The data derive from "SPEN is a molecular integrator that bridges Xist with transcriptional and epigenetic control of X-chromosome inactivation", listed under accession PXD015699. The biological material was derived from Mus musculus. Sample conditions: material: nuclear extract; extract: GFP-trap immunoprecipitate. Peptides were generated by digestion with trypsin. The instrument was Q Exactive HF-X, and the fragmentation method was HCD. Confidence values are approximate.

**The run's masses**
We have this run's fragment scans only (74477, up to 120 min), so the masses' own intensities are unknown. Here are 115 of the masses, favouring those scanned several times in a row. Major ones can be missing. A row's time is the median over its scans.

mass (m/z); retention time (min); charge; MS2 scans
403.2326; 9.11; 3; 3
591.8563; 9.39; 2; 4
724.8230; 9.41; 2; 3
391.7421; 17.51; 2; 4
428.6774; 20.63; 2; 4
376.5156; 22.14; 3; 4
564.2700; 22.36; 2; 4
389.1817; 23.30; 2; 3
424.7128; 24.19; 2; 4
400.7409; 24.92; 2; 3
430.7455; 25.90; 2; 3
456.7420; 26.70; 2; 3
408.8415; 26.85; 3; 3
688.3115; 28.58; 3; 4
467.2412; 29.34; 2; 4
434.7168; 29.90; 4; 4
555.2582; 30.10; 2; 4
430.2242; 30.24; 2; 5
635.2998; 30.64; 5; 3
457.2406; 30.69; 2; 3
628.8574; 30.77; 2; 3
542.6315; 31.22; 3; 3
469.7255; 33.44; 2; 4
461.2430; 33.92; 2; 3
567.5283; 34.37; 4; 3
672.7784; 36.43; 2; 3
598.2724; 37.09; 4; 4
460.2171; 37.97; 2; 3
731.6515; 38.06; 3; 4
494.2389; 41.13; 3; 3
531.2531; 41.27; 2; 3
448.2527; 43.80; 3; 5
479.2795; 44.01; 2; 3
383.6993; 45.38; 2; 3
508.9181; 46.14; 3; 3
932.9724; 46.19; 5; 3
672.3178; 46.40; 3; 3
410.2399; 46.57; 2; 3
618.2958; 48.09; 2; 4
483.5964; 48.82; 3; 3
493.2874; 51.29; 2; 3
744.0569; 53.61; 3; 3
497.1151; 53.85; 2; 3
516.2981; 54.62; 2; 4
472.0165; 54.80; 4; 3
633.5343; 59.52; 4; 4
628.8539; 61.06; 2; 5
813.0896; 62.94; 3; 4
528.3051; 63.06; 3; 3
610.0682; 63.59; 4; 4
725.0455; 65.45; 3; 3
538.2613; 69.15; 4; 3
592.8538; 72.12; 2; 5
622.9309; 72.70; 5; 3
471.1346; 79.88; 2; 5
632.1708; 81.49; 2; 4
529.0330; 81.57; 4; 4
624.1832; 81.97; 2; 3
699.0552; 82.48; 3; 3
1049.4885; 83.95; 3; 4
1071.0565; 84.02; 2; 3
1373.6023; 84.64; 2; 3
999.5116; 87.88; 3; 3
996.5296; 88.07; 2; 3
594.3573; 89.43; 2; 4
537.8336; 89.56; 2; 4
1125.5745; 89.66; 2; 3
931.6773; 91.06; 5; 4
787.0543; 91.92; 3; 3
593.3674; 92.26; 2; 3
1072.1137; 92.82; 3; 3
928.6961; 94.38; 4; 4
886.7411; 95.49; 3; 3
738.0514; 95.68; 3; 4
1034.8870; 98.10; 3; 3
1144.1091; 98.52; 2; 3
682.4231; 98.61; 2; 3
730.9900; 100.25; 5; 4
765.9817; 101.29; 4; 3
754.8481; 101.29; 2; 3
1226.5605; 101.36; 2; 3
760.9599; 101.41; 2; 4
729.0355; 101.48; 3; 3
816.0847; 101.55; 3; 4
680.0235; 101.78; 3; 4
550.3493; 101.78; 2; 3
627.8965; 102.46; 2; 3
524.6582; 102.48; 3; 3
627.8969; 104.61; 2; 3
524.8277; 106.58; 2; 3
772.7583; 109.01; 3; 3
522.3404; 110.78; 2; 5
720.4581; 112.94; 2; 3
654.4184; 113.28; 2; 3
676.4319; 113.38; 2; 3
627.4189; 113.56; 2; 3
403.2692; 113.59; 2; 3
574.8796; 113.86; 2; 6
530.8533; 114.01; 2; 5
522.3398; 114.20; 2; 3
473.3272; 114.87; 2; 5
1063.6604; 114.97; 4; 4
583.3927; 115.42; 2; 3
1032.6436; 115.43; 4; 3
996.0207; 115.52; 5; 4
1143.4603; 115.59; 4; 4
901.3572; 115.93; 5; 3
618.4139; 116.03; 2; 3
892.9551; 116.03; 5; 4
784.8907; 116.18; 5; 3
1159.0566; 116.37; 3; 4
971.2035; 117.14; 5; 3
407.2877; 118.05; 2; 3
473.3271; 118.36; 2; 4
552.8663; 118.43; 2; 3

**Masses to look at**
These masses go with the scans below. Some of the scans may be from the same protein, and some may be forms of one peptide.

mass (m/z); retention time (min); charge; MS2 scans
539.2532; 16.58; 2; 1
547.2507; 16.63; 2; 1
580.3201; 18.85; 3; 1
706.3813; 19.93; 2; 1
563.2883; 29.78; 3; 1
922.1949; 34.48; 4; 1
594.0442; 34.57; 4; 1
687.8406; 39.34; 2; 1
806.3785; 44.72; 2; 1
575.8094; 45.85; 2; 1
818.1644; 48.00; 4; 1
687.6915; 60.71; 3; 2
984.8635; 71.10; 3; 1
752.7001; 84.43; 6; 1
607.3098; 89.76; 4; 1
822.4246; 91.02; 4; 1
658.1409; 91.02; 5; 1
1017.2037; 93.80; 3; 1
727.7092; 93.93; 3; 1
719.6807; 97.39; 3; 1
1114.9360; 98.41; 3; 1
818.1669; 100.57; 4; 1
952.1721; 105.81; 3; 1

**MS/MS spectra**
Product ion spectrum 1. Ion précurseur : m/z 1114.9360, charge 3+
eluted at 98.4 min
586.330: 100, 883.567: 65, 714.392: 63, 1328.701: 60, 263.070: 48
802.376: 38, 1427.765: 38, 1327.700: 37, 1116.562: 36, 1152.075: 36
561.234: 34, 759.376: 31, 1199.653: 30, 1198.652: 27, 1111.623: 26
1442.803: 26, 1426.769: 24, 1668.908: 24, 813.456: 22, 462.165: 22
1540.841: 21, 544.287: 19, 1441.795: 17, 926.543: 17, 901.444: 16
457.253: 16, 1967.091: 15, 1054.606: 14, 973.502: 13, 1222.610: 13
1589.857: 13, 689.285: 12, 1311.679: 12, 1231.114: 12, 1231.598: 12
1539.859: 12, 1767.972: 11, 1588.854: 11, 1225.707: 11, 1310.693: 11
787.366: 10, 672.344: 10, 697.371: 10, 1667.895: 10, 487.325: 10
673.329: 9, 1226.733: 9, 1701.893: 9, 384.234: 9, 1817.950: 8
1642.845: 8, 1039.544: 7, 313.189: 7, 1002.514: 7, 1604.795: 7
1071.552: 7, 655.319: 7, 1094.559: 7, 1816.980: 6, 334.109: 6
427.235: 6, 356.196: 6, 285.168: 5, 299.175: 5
Peptide matches: {"QRVPTKLESLMGSVDLFSEDNIPSLVNILK": "probable"}
Protein: Myb-binding protein 1A (Mybbp1a, Q7TPV4)
Peak annotations:
y8: 883.567
b13^2+: 714.392
b13: 1427.765
y13 13C: 1442.803
y13: 1441.795
b29-H2O^2+: 1589.857
y14: 1588.854
y11: 1225.707
y4: 487.325
b3: 384.234
y16: 1816.980
b2: 285.168

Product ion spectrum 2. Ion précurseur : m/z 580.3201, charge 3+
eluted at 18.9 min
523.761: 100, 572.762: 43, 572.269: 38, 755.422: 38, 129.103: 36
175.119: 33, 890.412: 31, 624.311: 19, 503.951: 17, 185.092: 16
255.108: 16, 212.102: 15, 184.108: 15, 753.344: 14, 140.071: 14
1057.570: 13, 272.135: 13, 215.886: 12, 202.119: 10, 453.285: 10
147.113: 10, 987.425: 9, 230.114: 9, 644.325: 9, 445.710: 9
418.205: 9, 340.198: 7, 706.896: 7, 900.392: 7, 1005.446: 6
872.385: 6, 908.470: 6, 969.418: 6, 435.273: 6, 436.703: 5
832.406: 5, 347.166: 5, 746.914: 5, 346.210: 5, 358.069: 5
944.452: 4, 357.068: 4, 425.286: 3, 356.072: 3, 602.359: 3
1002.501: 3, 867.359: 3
Peptide matches: {"QTPGGKLPKDDQKAQK": "probable"}
Protein: Nucleolar protein 14 (Nop14, Q8R3N1)
Peak annotations:
y14^2+: 755.422
y1-H2O: 129.103
b12-H2O^2+: 624.311
y14^3+: 503.951
b2-H2O: 212.102
y9: 1057.570
a2: 202.119
internal PGGKL: 453.285
y1: 147.113
b2: 230.114
internal PGGK: 340.198
y13^2+: 706.896
y7: 832.406
y14-NH3^2+: 746.914
y3: 346.210
y5: 602.359

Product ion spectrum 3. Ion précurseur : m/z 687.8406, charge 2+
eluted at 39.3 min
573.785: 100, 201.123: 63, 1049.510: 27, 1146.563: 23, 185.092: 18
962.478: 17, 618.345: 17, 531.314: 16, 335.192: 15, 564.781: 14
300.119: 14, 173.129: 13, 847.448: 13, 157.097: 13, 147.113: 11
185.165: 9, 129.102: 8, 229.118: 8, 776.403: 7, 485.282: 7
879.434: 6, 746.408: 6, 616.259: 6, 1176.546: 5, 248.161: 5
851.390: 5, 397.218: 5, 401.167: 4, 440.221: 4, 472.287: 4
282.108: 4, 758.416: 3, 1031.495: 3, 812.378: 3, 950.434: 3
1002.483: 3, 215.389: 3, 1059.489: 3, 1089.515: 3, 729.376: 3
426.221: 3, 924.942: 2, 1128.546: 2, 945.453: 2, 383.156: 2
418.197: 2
Peptide matches: {"DIPSDTQSPVSTK": "confident"}
Protein: Myb-binding protein 1A (Mybbp1a, Q7TPV4)
Peak annotations:
y11^2+: 573.785
a2: 201.123
y10: 1049.510
y11: 1146.563
internal PS: 185.092
y9: 962.478
y6: 618.345
y5: 531.314
y3: 335.192
y11-H2O^2+: 564.781
internal PSD: 300.119
y8: 847.448
internal PS-CO: 157.097
y1: 147.113
y1-H2O: 129.102
b2: 229.118
y7: 746.408
internal PSDTQS: 616.259
y2: 248.161
internal PSDT: 401.167
internal PSD-H2O: 282.108
y10-H2O: 1031.495
y7-NH3: 729.376
y11-H2O: 1128.546
y9-NH3: 945.453
Probably mixed in: SLSSDEATNPISR/2 at m/z 688.84, with y4 472.287, y7 758.416, y9 1002.483, y10 1089.515, y11 1176.546

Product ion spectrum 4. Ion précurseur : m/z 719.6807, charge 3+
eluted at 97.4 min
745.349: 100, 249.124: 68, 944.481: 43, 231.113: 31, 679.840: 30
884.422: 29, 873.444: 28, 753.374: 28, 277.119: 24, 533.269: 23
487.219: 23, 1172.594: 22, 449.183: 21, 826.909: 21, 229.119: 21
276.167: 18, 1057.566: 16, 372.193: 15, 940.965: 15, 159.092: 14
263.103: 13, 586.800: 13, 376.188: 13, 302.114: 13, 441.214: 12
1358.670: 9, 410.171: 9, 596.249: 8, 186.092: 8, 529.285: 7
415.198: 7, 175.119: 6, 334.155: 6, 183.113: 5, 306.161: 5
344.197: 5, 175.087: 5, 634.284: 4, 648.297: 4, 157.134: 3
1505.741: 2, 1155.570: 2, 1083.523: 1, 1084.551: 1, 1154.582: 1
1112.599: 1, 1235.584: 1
Peptide matches: {"EFLDFFWDIAKPDQETR": "confident"}
Protein: Myb-binding protein 1A (Mybbp1a, Q7TPV4)
Peak annotations:
y6: 745.349
a2: 249.124
y8: 944.481
y11^2+: 679.840
y14^2+: 884.422
y7: 873.444
y12^2+: 753.374
b2: 277.119
y4: 533.269
b4-H2O: 487.219
y10: 1172.594
internal FWD: 449.183
y13^2+: 826.909
internal LD: 229.119
y2: 276.167
y9: 1057.566
b3-H2O: 372.193
y15^2+: 940.965
W immonium: 159.092
internal DF: 263.103
y10^2+: 586.800
internal FLD: 376.188
internal WD: 302.114
y11: 1358.670
internal DFF: 410.171
internal DFFW: 596.249
y9^2+: 529.285
internal WDI: 415.198
y1: 175.119
internal FW: 334.155
internal FW-CO: 306.161
b5-H2O: 634.284
y5: 648.297
y12: 1505.741
y10-NH3: 1155.570
y10-H2O: 1154.582

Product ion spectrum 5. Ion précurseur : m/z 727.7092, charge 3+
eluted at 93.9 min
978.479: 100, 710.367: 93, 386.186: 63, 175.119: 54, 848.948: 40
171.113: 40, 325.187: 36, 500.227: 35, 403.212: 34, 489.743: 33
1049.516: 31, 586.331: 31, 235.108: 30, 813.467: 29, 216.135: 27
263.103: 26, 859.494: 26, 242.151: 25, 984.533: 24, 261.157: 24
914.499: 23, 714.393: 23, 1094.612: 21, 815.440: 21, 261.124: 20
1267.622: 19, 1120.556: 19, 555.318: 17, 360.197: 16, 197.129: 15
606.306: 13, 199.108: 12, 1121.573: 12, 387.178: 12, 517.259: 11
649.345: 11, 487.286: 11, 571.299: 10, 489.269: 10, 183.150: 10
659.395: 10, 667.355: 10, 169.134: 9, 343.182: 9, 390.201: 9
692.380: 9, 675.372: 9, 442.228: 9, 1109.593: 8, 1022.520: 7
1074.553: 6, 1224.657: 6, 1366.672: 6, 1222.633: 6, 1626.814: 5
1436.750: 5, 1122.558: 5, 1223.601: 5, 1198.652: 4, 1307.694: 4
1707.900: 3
Peptide matches: {"AVAAELPYVFAAPESFEELK": "probable"}
Protein: Nucleolar protein 14 (Nop14, Q8R3N1)
Peak annotations:
y8: 978.479
b2: 171.113
y8^2+: 489.743
y9: 1049.516
b3: 242.151
b9: 914.499
b8: 815.440
y11: 1267.622
y10: 1120.556
b6: 555.318
b5: 442.228
y14: 1626.814
Probably mixed in: SKASLPDFLDHIIASVVENK/3 at m/z 728.39, with b2 216.135, y2 261.157, y3 390.201, b5 487.286, y4 489.269, y6 675.372, y8 859.494, b10 1074.553, y11 1224.657

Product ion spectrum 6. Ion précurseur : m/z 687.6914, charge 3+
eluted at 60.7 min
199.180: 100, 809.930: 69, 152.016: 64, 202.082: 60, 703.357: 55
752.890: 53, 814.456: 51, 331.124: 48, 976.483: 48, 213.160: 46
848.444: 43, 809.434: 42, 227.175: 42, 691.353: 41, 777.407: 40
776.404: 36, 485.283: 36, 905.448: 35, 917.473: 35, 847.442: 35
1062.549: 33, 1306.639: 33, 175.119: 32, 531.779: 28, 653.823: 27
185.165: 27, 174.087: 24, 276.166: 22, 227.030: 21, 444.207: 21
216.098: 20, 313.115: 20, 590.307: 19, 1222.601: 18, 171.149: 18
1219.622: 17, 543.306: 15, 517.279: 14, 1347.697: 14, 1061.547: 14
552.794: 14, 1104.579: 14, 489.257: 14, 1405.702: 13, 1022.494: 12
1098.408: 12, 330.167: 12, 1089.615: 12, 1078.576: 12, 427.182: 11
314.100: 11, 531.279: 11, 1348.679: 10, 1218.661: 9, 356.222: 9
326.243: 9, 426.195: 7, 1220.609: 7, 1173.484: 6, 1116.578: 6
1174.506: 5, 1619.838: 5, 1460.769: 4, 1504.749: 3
Peptide matches: {"NSELLVVSDKADVTTWQR": "confident"}
Protein: Nucleolar protein 14 (Nop14, Q8R3N1)
Peak annotations:
internal LL-CO: 199.180
y14^2+ 13C: 809.930
b2: 202.082
y12^2+: 703.357
y13^2+: 752.890
b3: 331.124
y8: 976.483
internal LV: 213.160
y14^2+: 809.434
internal LL: 227.175
y5: 691.353
y7: 905.448
y11: 1306.639
y1: 175.119
y11^2+: 653.823
internal LV-CO: 185.165
a2: 174.087
b4: 444.207
b3-H2O: 313.115
y4: 590.307
y9^2+: 552.794
y9: 1104.579
y3: 489.257
y12: 1405.702
internal SEL: 330.167
b4-NH3: 427.182
b3-NH3: 314.100
internal LLV: 326.243
b4-H2O: 426.195

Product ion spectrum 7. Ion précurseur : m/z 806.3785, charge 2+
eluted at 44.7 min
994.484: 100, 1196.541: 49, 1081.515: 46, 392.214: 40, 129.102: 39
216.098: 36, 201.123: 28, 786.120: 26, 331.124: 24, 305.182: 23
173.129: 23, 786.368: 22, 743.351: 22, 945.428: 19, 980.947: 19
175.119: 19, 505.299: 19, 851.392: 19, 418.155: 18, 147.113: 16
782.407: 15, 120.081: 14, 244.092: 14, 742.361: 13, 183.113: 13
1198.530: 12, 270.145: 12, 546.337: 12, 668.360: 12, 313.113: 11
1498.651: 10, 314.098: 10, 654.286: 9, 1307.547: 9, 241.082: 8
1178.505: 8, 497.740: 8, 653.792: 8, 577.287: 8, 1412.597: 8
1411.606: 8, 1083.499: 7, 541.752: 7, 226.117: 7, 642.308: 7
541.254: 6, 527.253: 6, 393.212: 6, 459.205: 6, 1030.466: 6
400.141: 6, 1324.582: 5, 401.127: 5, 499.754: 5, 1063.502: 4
Peptide matches: {"ISSQDSPDNYLSGTK": "confident"}
Protein: Cell division cycle-associated protein 2 (Cdca2, Q14B71)
Peak annotations:
y9: 994.484
y11: 1196.541
y10: 1081.515
y4: 392.214
y1-H2O: 129.102
internal SQ: 216.098
b2: 201.123
internal SQD: 331.124
y3: 305.182
a2: 173.129
y5: 505.299
internal SSQD: 418.155
y1: 147.113
y7: 782.407
internal QD: 244.092
b2-H2O: 183.113
b3-H2O: 270.145
y6: 668.360
internal SQD-H2O: 313.113
y14: 1498.651
y12-NH3^2+: 654.286
y9^2+: 497.740
y12-H2O^2+: 653.792
y10-H2O: 1063.502

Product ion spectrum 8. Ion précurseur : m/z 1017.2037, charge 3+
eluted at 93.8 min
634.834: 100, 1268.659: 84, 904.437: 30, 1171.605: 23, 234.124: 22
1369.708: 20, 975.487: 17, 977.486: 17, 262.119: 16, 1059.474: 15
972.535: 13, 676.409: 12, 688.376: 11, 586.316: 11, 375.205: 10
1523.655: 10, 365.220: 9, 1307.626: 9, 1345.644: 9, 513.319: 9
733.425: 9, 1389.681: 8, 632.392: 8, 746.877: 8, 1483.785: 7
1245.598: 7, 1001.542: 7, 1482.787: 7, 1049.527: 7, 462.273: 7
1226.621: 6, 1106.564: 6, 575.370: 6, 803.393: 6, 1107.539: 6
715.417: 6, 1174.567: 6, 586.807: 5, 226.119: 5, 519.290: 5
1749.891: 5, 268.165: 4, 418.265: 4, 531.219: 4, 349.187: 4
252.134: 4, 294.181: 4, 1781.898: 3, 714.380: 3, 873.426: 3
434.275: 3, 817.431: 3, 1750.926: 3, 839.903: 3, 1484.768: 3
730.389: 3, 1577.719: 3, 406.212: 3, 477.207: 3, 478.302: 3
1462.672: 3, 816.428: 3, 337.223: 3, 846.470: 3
Peptide matches: {"NFSGAASTSLLGPPPGLLTPPVATDLSQNAR": "probable"}
Protein: Cell cycle and apoptosis regulator protein 2 (Ccar2, Q8VDP4)
Peak annotations:
y12^2+: 634.834
y12: 1268.659
y8: 904.437
y11: 1171.605
a2: 234.124
y13: 1369.708
y9: 975.487
b2: 262.119
y19^2+: 972.535
y6: 688.376
y11^2+: 586.316
internal LGPP: 365.220
y14 13C: 1483.785
y14: 1482.787
b11: 1049.527
internal PPPGL: 462.273
b12: 1106.564
y7: 803.393
internal LGP: 268.165
b6-NH3: 531.219
internal GPPP: 349.187
internal GPP: 252.134
internal PPV: 294.181
b5: 477.207
internal PPGLL: 478.302

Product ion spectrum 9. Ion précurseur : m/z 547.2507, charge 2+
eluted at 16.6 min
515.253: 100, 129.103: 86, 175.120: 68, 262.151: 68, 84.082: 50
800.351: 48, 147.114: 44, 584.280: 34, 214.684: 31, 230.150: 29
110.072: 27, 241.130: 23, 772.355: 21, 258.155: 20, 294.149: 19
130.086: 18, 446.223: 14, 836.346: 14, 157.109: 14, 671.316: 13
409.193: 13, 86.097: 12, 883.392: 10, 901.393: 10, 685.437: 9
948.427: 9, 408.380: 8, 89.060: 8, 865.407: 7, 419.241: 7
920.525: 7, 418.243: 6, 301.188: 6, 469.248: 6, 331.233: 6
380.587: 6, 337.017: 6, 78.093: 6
Peptide matches: {"TRPNDSEM[Oxidation]K": "confident"}
Protein: Myb-binding protein 1A (Mybbp1a, Q7TPV4)
Peak annotations:
parent-CH4SO^2+: 515.253
y1-H2O: 129.103
K-NH3 immonium: 84.082
b7: 800.351
y1: 147.114
b5: 584.280
y2-CH4SO: 230.150
b2-NH3: 241.130
a7: 772.355
b2: 258.155
y2: 294.149
y1-NH3: 130.086
y4-CH4SO: 446.223
y7: 836.346
b6: 671.316
b8-CH4SO: 883.392
b4: 469.248

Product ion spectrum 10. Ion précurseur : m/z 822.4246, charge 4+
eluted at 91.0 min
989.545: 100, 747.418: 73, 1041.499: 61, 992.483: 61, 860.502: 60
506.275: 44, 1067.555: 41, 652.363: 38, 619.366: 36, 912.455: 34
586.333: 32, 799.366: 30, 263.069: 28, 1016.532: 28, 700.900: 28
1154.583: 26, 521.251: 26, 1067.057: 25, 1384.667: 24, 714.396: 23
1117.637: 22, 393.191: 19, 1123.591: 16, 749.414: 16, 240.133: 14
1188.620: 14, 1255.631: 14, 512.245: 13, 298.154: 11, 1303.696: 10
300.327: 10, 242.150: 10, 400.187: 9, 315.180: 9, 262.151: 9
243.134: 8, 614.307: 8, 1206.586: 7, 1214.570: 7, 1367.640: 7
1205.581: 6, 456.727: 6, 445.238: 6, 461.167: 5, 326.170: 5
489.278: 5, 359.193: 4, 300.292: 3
Peptide matches: {"QAQREDALELTEKLDQDWKEIQILMSR": "confident"}
Protein: Nucleolar protein 14 (Nop14, Q8R3N1)
Peak annotations:
y8: 989.545
y6: 747.418
b9: 1041.499
b17^2+: 992.483
y7: 860.502
y4: 506.275
y17^2+ 13C: 1067.555
y10^2+: 652.363
y5: 619.366
b8: 912.455
b7: 799.366
y16^2+: 1016.532
b10: 1154.583
b9^2+: 521.251
y17^2+: 1067.057
b12: 1384.667
y9: 1117.637
y3: 393.191
y18^2+: 1123.591
b11: 1255.631
b9-H2O^2+: 512.245
b5-H2O^2+: 298.154
internal IQ: 242.150
b7^2+: 400.187
internal WK: 315.180
y2: 262.151
internal LE: 243.134
b12-NH3: 1367.640
b20-NH3^2+: 1205.581
b8^2+: 456.727
internal TEK: 359.193

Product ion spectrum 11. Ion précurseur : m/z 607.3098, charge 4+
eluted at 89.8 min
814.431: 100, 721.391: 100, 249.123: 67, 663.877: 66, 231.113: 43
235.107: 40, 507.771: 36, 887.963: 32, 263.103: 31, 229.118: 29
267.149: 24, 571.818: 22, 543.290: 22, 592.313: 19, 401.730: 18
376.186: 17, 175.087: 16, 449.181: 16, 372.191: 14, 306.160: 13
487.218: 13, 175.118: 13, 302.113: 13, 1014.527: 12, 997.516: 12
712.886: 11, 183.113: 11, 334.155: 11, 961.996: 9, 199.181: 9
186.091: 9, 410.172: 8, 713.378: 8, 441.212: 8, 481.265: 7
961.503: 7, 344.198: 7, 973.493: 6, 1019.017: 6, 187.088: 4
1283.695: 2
Compared with scan 4, this peptide measures about 269.19 Da heavier. Shared peaks include scan 4's y1. Shifted by that mass, divided by the ion's charge: scan 4's y6 to 1014.527 (y8 here), y9^2+ to 663.877 (y11^2+ here), y10^2+ to 721.391 (y12^2+ here), y11^2+ to 814.431 (y13^2+ here), y12^2+ to 887.963 (y14^2+ here).
Peptide matches: {"EFLDFFWDIAKPDQETRLR": "confident"}
Protein: Myb-binding protein 1A (Mybbp1a, Q7TPV4)
Peak annotations:
y13^2+: 814.431
y12^2+: 721.391
a2: 249.123
y11^2+: 663.877
internal DF-CO: 235.107
y8^2+: 507.771
y14^2+: 887.963
internal DF: 263.103
internal LD: 229.118
y9^2+: 571.818
y13^3+: 543.290
y14^3+: 592.313
y6^2+: 401.730
internal FLD: 376.186
internal FWD: 449.181
b3-H2O: 372.191
internal FW-CO: 306.160
b4-H2O: 487.218
y1: 175.118
internal WD: 302.113
y8: 1014.527
y8-NH3: 997.516
y12-NH3^2+: 712.886
internal FW: 334.155
internal DFF: 410.172
y12^3+: 481.265
y15^2+: 961.503
y16^2+: 1019.017

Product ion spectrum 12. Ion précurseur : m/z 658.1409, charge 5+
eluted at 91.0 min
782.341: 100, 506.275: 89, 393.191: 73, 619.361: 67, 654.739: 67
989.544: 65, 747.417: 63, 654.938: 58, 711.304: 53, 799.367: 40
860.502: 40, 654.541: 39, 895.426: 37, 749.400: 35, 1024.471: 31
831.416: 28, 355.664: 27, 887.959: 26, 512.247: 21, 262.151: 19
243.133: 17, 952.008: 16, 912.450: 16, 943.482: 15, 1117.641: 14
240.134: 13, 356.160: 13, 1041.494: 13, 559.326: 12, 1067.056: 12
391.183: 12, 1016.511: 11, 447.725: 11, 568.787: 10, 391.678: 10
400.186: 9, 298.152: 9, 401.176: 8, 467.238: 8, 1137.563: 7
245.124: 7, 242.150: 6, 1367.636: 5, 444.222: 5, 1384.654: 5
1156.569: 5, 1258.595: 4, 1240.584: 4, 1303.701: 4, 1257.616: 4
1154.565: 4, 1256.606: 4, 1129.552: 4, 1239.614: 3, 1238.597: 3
Same neutral mass as scan 10, in a different charge state and at about the same time. Recurring here: that scan's y3, y4, y5, y6, y7, y8, y9 and y17^2+.
Peptide matches: {"QAQREDALELTEKLDQDWKEIQILMSR": "confident"}
Protein: Nucleolar protein 14 (Nop14, Q8R3N1)
Peak annotations:
b7-NH3: 782.341
y4: 506.275
y3: 393.191
y5: 619.361
parent-NH3^5+: 654.739
y8: 989.544
y6: 747.417
parent-NH3^5+ 13C: 654.938
b6-NH3: 711.304
b7: 799.367
y7: 860.502
parent-H2O^5+: 654.541
b8-NH3: 895.426
y18^3+: 749.400
b9-NH3: 1024.471
y13^2+: 831.416
b6-H2O^2+: 355.664
y14^2+: 887.959
b9-H2O^2+: 512.247
y2: 262.151
internal LE: 243.133
y15^2+: 952.008
b8: 912.450
y15-NH3^2+: 943.482
y9: 1117.641
b6-NH3^2+: 356.160
b9: 1041.494
y9^2+: 559.326
y17^2+: 1067.056
b7-H2O^2+: 391.183
b8-H2O^2+: 447.725
b10-H2O^2+: 568.787
b7-NH3^2+: 391.678
b7^2+: 400.186
b5-H2O^2+: 298.152
internal RED: 401.176
b4-NH3: 467.238
b10-NH3: 1137.563
y2-NH3: 245.124
internal IQ: 242.150
b12-NH3: 1367.636
internal WKE: 444.222
b12: 1384.654
y10: 1303.701
b10: 1154.565
b11-NH3: 1238.597

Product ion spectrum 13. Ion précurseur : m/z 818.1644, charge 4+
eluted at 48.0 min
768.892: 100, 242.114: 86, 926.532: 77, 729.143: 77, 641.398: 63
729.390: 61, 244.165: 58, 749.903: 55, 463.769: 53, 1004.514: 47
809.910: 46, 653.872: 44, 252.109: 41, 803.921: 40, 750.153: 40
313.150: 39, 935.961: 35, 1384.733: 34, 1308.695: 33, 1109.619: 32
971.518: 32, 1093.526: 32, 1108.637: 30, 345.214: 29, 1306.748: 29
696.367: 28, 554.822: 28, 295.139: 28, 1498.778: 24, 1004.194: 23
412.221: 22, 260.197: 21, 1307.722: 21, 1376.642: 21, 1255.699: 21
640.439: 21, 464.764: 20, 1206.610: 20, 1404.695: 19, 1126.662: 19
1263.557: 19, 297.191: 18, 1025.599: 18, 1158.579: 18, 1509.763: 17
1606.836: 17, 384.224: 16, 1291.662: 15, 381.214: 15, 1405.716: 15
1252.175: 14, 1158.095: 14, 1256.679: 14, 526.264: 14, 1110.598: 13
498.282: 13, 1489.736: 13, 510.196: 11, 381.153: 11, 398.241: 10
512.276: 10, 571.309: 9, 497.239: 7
Peptide matches: {"ASTPSQVNGITGAKSPAPSNPTLS[Phospho]PSTPAKTPK": "probable"}
Protein: Myb-binding protein 1A (Mybbp1a, Q7TPV4)
Peak annotations:
b3-H2O: 242.114
y9: 926.532
y6: 641.398
y2: 244.165
y9^2+: 463.769
y13-H3PO4^2+: 653.872
internal PSQ: 313.150
y18^2+: 935.961
y10: 1093.526
y11-H3PO4: 1108.637
y3: 345.214
y13-H3PO4: 1306.748
y11-H3PO4^2+: 554.822
internal PSQ-H2O: 295.139
y30^3+: 1004.194
internal PSQV: 412.221
y11: 1206.610
y13: 1404.695
internal PAK: 297.191
internal VNGI: 384.224
y26-NH3^2+: 1291.662
y23^2+: 1158.095
internal PSQVN: 526.264
y10-H3PO4^2+: 498.282
internal TPAK: 398.241
internal PSNPT: 497.239

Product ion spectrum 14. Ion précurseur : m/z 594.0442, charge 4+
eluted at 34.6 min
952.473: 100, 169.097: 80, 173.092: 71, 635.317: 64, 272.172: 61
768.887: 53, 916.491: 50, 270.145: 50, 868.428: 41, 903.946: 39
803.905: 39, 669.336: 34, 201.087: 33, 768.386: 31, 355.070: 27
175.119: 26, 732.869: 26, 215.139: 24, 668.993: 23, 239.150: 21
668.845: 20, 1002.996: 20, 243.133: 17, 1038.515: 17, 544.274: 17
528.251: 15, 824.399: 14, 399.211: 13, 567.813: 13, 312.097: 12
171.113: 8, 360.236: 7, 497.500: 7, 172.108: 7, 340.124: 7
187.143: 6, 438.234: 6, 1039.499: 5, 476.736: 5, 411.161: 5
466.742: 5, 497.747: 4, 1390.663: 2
Peptide matches: {"AEPATPAEAAQSDRHSLLEHSR": "confident"}
Protein: Myb-binding protein 1A (Mybbp1a, Q7TPV4)
Peak annotations:
y17^2+: 952.473
internal PA: 169.097
a2: 173.092
y17^3+: 635.317
y13^2+ 13C: 768.887
a3: 270.145
y15^2+: 868.428
y16^2+: 903.946
y14^2+: 803.905
b2: 201.087
y13^2+: 768.386
y1: 175.119
y12^2+: 732.869
internal LE-CO: 215.139
y11^2+: 668.845
y18^2+: 1002.996
internal LE: 243.133
y19^2+: 1038.515
y4: 528.251
y3: 399.211
y9^2+: 567.813
internal PATPA: 438.234

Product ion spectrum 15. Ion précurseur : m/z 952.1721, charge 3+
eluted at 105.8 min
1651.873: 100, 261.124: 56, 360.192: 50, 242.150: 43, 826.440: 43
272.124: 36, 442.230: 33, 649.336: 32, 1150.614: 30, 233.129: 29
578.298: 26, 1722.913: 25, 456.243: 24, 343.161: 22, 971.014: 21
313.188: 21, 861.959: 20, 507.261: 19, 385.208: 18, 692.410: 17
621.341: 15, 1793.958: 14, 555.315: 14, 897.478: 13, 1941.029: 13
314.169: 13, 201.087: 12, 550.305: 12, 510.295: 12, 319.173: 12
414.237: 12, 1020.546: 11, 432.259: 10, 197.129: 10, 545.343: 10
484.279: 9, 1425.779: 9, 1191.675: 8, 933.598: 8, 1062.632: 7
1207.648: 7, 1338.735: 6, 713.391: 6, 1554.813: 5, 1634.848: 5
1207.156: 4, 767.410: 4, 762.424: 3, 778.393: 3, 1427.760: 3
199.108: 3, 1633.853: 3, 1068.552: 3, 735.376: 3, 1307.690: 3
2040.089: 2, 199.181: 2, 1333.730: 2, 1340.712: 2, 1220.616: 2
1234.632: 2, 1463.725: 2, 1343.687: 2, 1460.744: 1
Against scan 5, the neutral mass is about 673.39 Da heavier. Recurring here: that scan's b3, b5 and b6. Moved by the same mass, divided by the ion's charge: scan 5's y8 to 1651.873 (y14 here), y8^2+ to 826.440 (y14^2+ here), y9 to 1722.913 (y15 here), y10 to 1793.958 (y16 here), y11 to 1941.029 (y17 here).
Peptide matches: {"AVAAELPYVFAAPESFEELKFLLSGR": "confident"}
Protein: Nucleolar protein 14 (Nop14, Q8R3N1)
Peak annotations:
y14: 1651.873
internal PY: 261.124
internal PYV: 360.192
b3: 242.150
y14^2+: 826.440
internal AAE: 272.124
b5: 442.230
internal PYVFAA: 649.336
y20^2+: 1150.614
internal PY-CO: 233.129
internal PYVFA: 578.298
y15: 1722.913
y17^2+: 971.014
b4: 313.188
y15^2+: 861.959
internal PYVF: 507.261
internal AAEL: 385.208
y6: 692.410
y16: 1793.958
b6: 555.315
y16^2+: 897.478
y17: 1941.029
internal AEL: 314.169
internal AE: 201.087
y3: 319.173
a5: 414.237
y18^2+: 1020.546
y4: 432.259
y5: 545.343
y12: 1425.779
y10: 1191.675
y8: 933.598
y9: 1062.632
y21^2+ 13C: 1207.648
y11: 1338.735
y12^2+: 713.391
y13: 1554.813
y14-NH3: 1634.848
y21^2+: 1207.156
parent^2+: 1427.760
y14-H2O: 1633.853
y18: 2040.089
b25^2+: 1340.712

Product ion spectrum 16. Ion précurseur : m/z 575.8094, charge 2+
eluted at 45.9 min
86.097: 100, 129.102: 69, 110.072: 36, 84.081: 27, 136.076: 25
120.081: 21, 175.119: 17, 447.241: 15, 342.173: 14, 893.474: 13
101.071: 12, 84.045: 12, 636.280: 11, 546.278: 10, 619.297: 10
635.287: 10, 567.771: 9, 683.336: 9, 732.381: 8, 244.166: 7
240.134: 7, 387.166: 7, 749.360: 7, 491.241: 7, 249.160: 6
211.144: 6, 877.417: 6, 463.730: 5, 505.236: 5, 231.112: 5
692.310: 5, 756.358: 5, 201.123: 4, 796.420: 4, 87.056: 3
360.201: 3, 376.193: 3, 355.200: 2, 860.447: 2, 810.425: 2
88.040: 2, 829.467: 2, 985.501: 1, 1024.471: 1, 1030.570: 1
Peptide matches: {"GSLPLHWANR": "confident"}
Protein: Nucleolar protein 14 (Nop14, Q8R3N1)
Peak annotations:
L/I immonium: 86.097
H immonium: 110.072
y1: 175.119
y7^2+: 447.241
y5^2+: 342.173
y7: 893.474
y4: 546.278
y5: 683.336
b3-H2O: 240.134
internal LP: 211.144
internal SL: 201.123
y6: 796.420
N immonium: 87.056
y3: 360.201
b4: 355.200
Probably mixed in: QFQLMENSR/2 at m/z 576.78, with y3 376.193, y4 505.236, y5 636.280, y6 749.360, y7 877.417

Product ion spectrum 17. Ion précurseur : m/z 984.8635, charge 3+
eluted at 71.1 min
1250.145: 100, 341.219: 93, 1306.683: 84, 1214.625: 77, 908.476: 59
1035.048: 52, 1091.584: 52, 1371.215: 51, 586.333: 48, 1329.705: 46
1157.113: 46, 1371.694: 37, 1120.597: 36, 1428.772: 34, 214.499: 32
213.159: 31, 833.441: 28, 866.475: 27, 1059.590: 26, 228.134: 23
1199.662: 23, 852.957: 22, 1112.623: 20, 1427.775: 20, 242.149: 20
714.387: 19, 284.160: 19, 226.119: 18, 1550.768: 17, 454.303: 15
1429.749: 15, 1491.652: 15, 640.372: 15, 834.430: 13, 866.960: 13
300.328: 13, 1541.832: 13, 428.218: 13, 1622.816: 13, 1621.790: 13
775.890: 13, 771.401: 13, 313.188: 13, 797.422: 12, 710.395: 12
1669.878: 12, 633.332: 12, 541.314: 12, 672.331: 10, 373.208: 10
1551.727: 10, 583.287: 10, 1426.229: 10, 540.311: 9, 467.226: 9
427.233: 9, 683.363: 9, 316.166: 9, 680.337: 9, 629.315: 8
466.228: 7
Peptide matches: {"LVQLADMLLNHNRNVTSVTSLTTQQR": "probable"}
Protein: Myb-binding protein 1A (Mybbp1a, Q7TPV4)
Peak annotations:
y22^2+: 1250.145
b3: 341.219
y23^2+: 1306.683
y21^2+: 1214.625
b16-NH3^2+: 908.476
y18^2+: 1035.048
y19^2+: 1091.584
y20^2+: 1157.113
y10: 1120.597
b2: 213.159
y7: 833.441
b15^2+: 866.475
internal VQ: 228.134
y15^2+: 852.957
internal QL: 242.149
b4: 454.303
b6: 640.372
internal QLAD: 428.218
b7: 771.401
internal QLA: 313.188
y5: 633.332

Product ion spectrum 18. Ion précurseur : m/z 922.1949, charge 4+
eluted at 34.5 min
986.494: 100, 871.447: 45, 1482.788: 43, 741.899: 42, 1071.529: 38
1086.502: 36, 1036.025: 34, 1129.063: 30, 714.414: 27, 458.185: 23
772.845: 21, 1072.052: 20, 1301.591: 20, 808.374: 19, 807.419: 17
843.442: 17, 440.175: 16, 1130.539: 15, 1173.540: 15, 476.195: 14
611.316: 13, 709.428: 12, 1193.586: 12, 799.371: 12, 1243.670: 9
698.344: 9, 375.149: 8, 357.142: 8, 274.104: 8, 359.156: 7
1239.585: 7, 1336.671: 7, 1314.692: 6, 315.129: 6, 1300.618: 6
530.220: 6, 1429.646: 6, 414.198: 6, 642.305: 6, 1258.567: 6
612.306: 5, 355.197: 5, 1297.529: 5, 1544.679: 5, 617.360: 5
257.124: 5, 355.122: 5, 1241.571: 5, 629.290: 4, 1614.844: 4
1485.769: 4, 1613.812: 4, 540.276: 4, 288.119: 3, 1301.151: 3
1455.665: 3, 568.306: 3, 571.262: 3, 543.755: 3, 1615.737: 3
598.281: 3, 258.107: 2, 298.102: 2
Peptide matches: {"SEGTTPEKNAASQQDAVTEGAMPAATGKDQPPSTGKK": "probable"}
Protein: Myb-binding protein 1A (Mybbp1a, Q7TPV4)
Peak annotations:
y20^2+: 986.494
y18^2+: 871.447
y15: 1482.788
y15^2+: 741.899
y22^2+: 1071.529
b11: 1086.502
y21^2+: 1036.025
y23^2+: 1129.063
y7: 714.414
b5-H2O: 458.185
b15^2+: 772.845
b13: 1301.591
b16^2+: 808.374
y16^2+: 807.419
b12: 1173.540
b5: 476.195
internal PEKNAA: 611.316
y12: 1243.670
b4: 375.149
b4-H2O: 357.142
b3: 274.104
internal TEGA: 359.156
y13: 1314.692
internal QDA: 315.129
y26^2+: 1300.618
b14: 1429.646
internal QDAV: 414.198
b13-H2O^2+: 642.305
internal PEK: 355.197
b15: 1544.679
y6: 617.360
internal QQ: 257.124
y16: 1613.812
internal PEKNA: 540.276
internal EGT: 288.119
internal PPSTGK: 568.306
b11^2+: 543.755
b16: 1615.737
internal EGA: 258.107

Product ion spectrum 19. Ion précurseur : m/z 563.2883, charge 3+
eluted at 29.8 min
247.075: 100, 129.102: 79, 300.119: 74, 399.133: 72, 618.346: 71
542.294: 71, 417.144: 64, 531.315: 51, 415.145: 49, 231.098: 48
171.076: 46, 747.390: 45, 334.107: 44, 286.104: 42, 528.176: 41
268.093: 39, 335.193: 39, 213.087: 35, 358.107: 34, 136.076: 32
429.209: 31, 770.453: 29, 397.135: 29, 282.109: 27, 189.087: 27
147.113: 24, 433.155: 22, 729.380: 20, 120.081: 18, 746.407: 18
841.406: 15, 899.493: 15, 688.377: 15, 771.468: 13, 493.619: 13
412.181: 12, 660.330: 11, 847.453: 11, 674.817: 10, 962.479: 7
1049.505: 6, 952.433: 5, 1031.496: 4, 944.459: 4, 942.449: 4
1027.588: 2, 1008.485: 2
Relative to scan 3, the neutral mass is about 313.18 Da heavier. Shared peaks include scan 3's y1, y3, y5, y6, y7, y8, y9 and y10. Shifted by that mass: scan 3's b2 to 542.294 (b5 here).
Peptide matches: {"NAKDIPSDTQSPVSTK": "confident"}
Protein: Myb-binding protein 1A (Mybbp1a, Q7TPV4)
Peak annotations:
y1-H2O: 129.102
internal PSD: 300.119
y6: 618.346
b5: 542.294
y5: 531.315
y3: 335.193
b4: 429.209
internal PSD-H2O: 282.109
y1: 147.113
y7-NH3: 729.380
y7: 746.407
b8: 841.406
b4-NH3: 412.181
y8: 847.453
y9: 962.479
y10: 1049.505
y10-H2O: 1031.496
b9: 942.449

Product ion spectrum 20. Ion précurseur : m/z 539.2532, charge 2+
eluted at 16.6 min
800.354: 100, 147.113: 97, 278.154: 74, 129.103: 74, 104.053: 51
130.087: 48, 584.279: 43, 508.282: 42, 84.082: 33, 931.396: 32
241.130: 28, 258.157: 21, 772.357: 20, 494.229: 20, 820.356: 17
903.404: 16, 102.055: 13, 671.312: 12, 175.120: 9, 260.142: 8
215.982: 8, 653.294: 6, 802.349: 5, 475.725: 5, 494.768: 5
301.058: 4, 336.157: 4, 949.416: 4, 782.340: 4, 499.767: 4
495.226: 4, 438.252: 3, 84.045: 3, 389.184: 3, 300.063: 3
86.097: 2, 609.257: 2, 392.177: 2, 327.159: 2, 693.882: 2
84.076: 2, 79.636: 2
Compared with scan 9, this peptide measures about 16.00 Da lighter. The peaks in common include that scan's b2, b5, b6, b7 and y1. Shifted by that mass: scan 9's y2 to 278.154, y7 to 820.356.
Peptide matches: {"TRPNDSEMK": "confident"}
Protein: Myb-binding protein 1A (Mybbp1a, Q7TPV4)
Peak annotations:
b7: 800.354
y1: 147.113
y2: 278.154
y1-H2O: 129.103
M immonium: 104.053
y1-NH3: 130.087
b5: 584.279
K-NH3 immonium: 84.082
b8: 931.396
b2-NH3: 241.130
b2: 258.157
a7: 772.357
y4: 494.229
y7: 820.356
a8: 903.404
E immonium: 102.055
b6: 671.312
y2-H2O: 260.142
y7-H2O: 802.349
b6^2+: 336.157
b7-H2O: 782.340
E-H2O immonium: 84.045
y3-H2O: 389.184
y5: 609.257

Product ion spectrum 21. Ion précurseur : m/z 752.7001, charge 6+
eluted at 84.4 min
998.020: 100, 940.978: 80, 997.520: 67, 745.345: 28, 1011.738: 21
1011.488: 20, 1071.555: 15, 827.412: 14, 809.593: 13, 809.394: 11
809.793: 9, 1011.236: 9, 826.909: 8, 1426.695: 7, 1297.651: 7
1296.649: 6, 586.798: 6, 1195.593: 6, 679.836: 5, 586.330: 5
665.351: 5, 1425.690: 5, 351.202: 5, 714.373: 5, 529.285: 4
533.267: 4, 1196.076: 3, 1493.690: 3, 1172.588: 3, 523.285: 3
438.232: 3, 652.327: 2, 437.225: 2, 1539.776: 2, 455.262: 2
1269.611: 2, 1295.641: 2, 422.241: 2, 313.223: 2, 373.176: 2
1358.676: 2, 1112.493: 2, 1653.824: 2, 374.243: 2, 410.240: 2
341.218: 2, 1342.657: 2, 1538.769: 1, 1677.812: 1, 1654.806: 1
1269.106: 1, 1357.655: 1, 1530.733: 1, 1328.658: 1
Against scan 4, this peptide measures about 2354.14 Da heavier. Shared peaks include that scan's y4, y6, y9^2+, y10, y10^2+, y11, y11^2+ and y13^2+.
Peptide matches: {"AEPATPAEAAQSDRHSLLEHSREFLDFFWDIAKPDQETR": "possible"}
Protein: Myb-binding protein 1A (Mybbp1a, Q7TPV4), if the peptide is right
Peak annotations:
y6: 745.345
y13^2+ 13C: 827.412
y13^2+: 826.909
y10^2+: 586.798
y11^2+: 679.836
y9^2+: 529.285
y4: 533.267
y10: 1172.588
internal PATPA: 438.232
y7^2+: 437.225
y20^2+ 13C: 1269.611
internal IAK: 313.223
y6^2+: 373.176
y11: 1358.676
y20^2+: 1269.106

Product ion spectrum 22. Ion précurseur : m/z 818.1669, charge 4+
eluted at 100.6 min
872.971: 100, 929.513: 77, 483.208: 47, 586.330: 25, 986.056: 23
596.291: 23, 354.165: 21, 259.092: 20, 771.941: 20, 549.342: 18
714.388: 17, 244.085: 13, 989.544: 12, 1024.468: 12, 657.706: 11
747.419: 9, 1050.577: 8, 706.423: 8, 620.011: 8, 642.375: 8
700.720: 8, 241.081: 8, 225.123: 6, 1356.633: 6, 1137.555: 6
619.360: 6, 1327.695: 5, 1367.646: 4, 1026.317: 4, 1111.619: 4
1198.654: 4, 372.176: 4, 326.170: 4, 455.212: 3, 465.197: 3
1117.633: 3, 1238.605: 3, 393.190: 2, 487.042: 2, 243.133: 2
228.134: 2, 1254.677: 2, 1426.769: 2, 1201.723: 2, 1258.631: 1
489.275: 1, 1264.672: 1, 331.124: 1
Compared with scan 12, this peptide measures about 17.03 Da lighter. The peaks in common include scan 12's y3, y5, y6, y8 and y9. Shifted by that mass: scan 12's b9 to 1024.468, b10 to 1137.555, b12 to 1367.646.
Peptide matches: {"[Gln->pyro-Glu]-QAQREDALELTEKLDQDWKEIQILMSR": "probable"}
Protein: Nucleolar protein 14 (Nop14, Q8R3N1)
Peak annotations:
y8: 989.544
b9: 1024.468
y6: 747.419
b10: 1137.555
y5: 619.360
b12: 1367.646
y9: 1117.633
b11: 1238.605
y3: 393.190

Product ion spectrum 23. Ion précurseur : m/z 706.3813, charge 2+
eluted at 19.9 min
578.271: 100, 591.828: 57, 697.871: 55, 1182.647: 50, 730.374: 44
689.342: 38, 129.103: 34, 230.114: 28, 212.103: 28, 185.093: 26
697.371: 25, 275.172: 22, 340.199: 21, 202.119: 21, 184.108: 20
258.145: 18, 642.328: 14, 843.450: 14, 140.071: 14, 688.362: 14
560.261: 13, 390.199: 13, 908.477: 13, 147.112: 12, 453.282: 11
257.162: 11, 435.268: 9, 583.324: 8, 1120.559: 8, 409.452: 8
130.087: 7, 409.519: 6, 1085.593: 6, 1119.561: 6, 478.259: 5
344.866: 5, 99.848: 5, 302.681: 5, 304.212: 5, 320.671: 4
Compared with scan 2, the neutral mass is about 327.19 Da lighter. Recurring here: that scan's b2 and y1. Moved by the same mass, divided by the ion's charge: scan 2's y5 to 275.172 (y2 here), y9 to 730.374 (y6 here), y14^2+ to 591.828 (y11^2+ here).
Peptide matches: {"QTPGGKLPKDDQK": "confident"}
Protein: Nucleolar protein 14 (Nop14, Q8R3N1)
Peak annotations:
y11^2+: 591.828
parent-NH3^2+: 697.871
y11: 1182.647
y6: 730.374
y1-H2O: 129.103
b2: 230.114
b2-H2O: 212.103
parent-H2O^2+: 697.371
y2: 275.172
internal PGGK: 340.199
a2: 202.119
y2-NH3: 258.145
y7: 843.450
y3: 390.199
y1: 147.112
internal PGGKL: 453.282
y2-H2O: 257.162
b11-NH3: 1120.559
y1-NH3: 130.087
y10: 1085.593

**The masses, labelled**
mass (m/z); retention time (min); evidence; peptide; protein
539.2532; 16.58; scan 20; TRPNDSEMK; Mybbp1a
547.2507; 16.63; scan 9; TRPNDSEM[Oxidation]K; Mybbp1a
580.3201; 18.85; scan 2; QTPGGKLPKDDQKAQK; Nop14
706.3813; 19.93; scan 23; QTPGGKLPKDDQK; Nop14
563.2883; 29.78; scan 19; NAKDIPSDTQSPVSTK; Mybbp1a
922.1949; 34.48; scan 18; SEGTTPEKNAASQQDAVTEGAMPAATGKDQPPSTGKK; Mybbp1a
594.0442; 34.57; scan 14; AEPATPAEAAQSDRHSLLEHSR; Mybbp1a
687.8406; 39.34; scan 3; DIPSDTQSPVSTK; Mybbp1a
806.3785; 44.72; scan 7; ISSQDSPDNYLSGTK; Cdca2
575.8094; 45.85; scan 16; GSLPLHWANR; Nop14
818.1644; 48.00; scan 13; ASTPSQVNGITGAKSPAPSNPTLS[Phospho]PSTPAKTPK; Mybbp1a
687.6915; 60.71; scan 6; NSELLVVSDKADVTTWQR; Nop14
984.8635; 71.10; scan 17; LVQLADMLLNHNRNVTSVTSLTTQQR; Mybbp1a
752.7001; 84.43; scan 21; AEPATPAEAAQSDRHSLLEHSREFLDFFWDIAKPDQETR (uncertain); Mybbp1a, if the peptide is right
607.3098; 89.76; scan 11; EFLDFFWDIAKPDQETRLR; Mybbp1a
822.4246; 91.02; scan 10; QAQREDALELTEKLDQDWKEIQILMSR; Nop14
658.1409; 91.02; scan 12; QAQREDALELTEKLDQDWKEIQILMSR; Nop14
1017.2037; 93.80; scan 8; NFSGAASTSLLGPPPGLLTPPVATDLSQNAR; Ccar2
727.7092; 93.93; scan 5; AVAAELPYVFAAPESFEELK; Nop14
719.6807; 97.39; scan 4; EFLDFFWDIAKPDQETR; Mybbp1a
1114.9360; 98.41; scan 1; QRVPTKLESLMGSVDLFSEDNIPSLVNILK; Mybbp1a
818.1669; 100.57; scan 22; [Gln->pyro-Glu]-QAQREDALELTEKLDQDWKEIQILMSR; Nop14
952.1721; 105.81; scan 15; AVAAELPYVFAAPESFEELKFLLSGR; Nop14

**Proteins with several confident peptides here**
- Scans 1, 3, 4, 9, 11, 13, 14, 17, 18, 19 and 20: 10 peptides of Myb-binding protein 1A (Mybbp1a, Q7TPV4). These scans cover residues 10-50, 61-69, 221-250, 543-568, 1154-1169, 1187-1223 and 1230-1262 of its 1344 residues. Scan 21 may belong here too.
- Scans 2, 5, 6, 10, 12, 15, 16, 22 and 23: 7 peptides of Nucleolar protein 14 (Nop14, Q8R3N1). These scans cover residues 206-232, 404-445 and 647-674 of its 860 residues.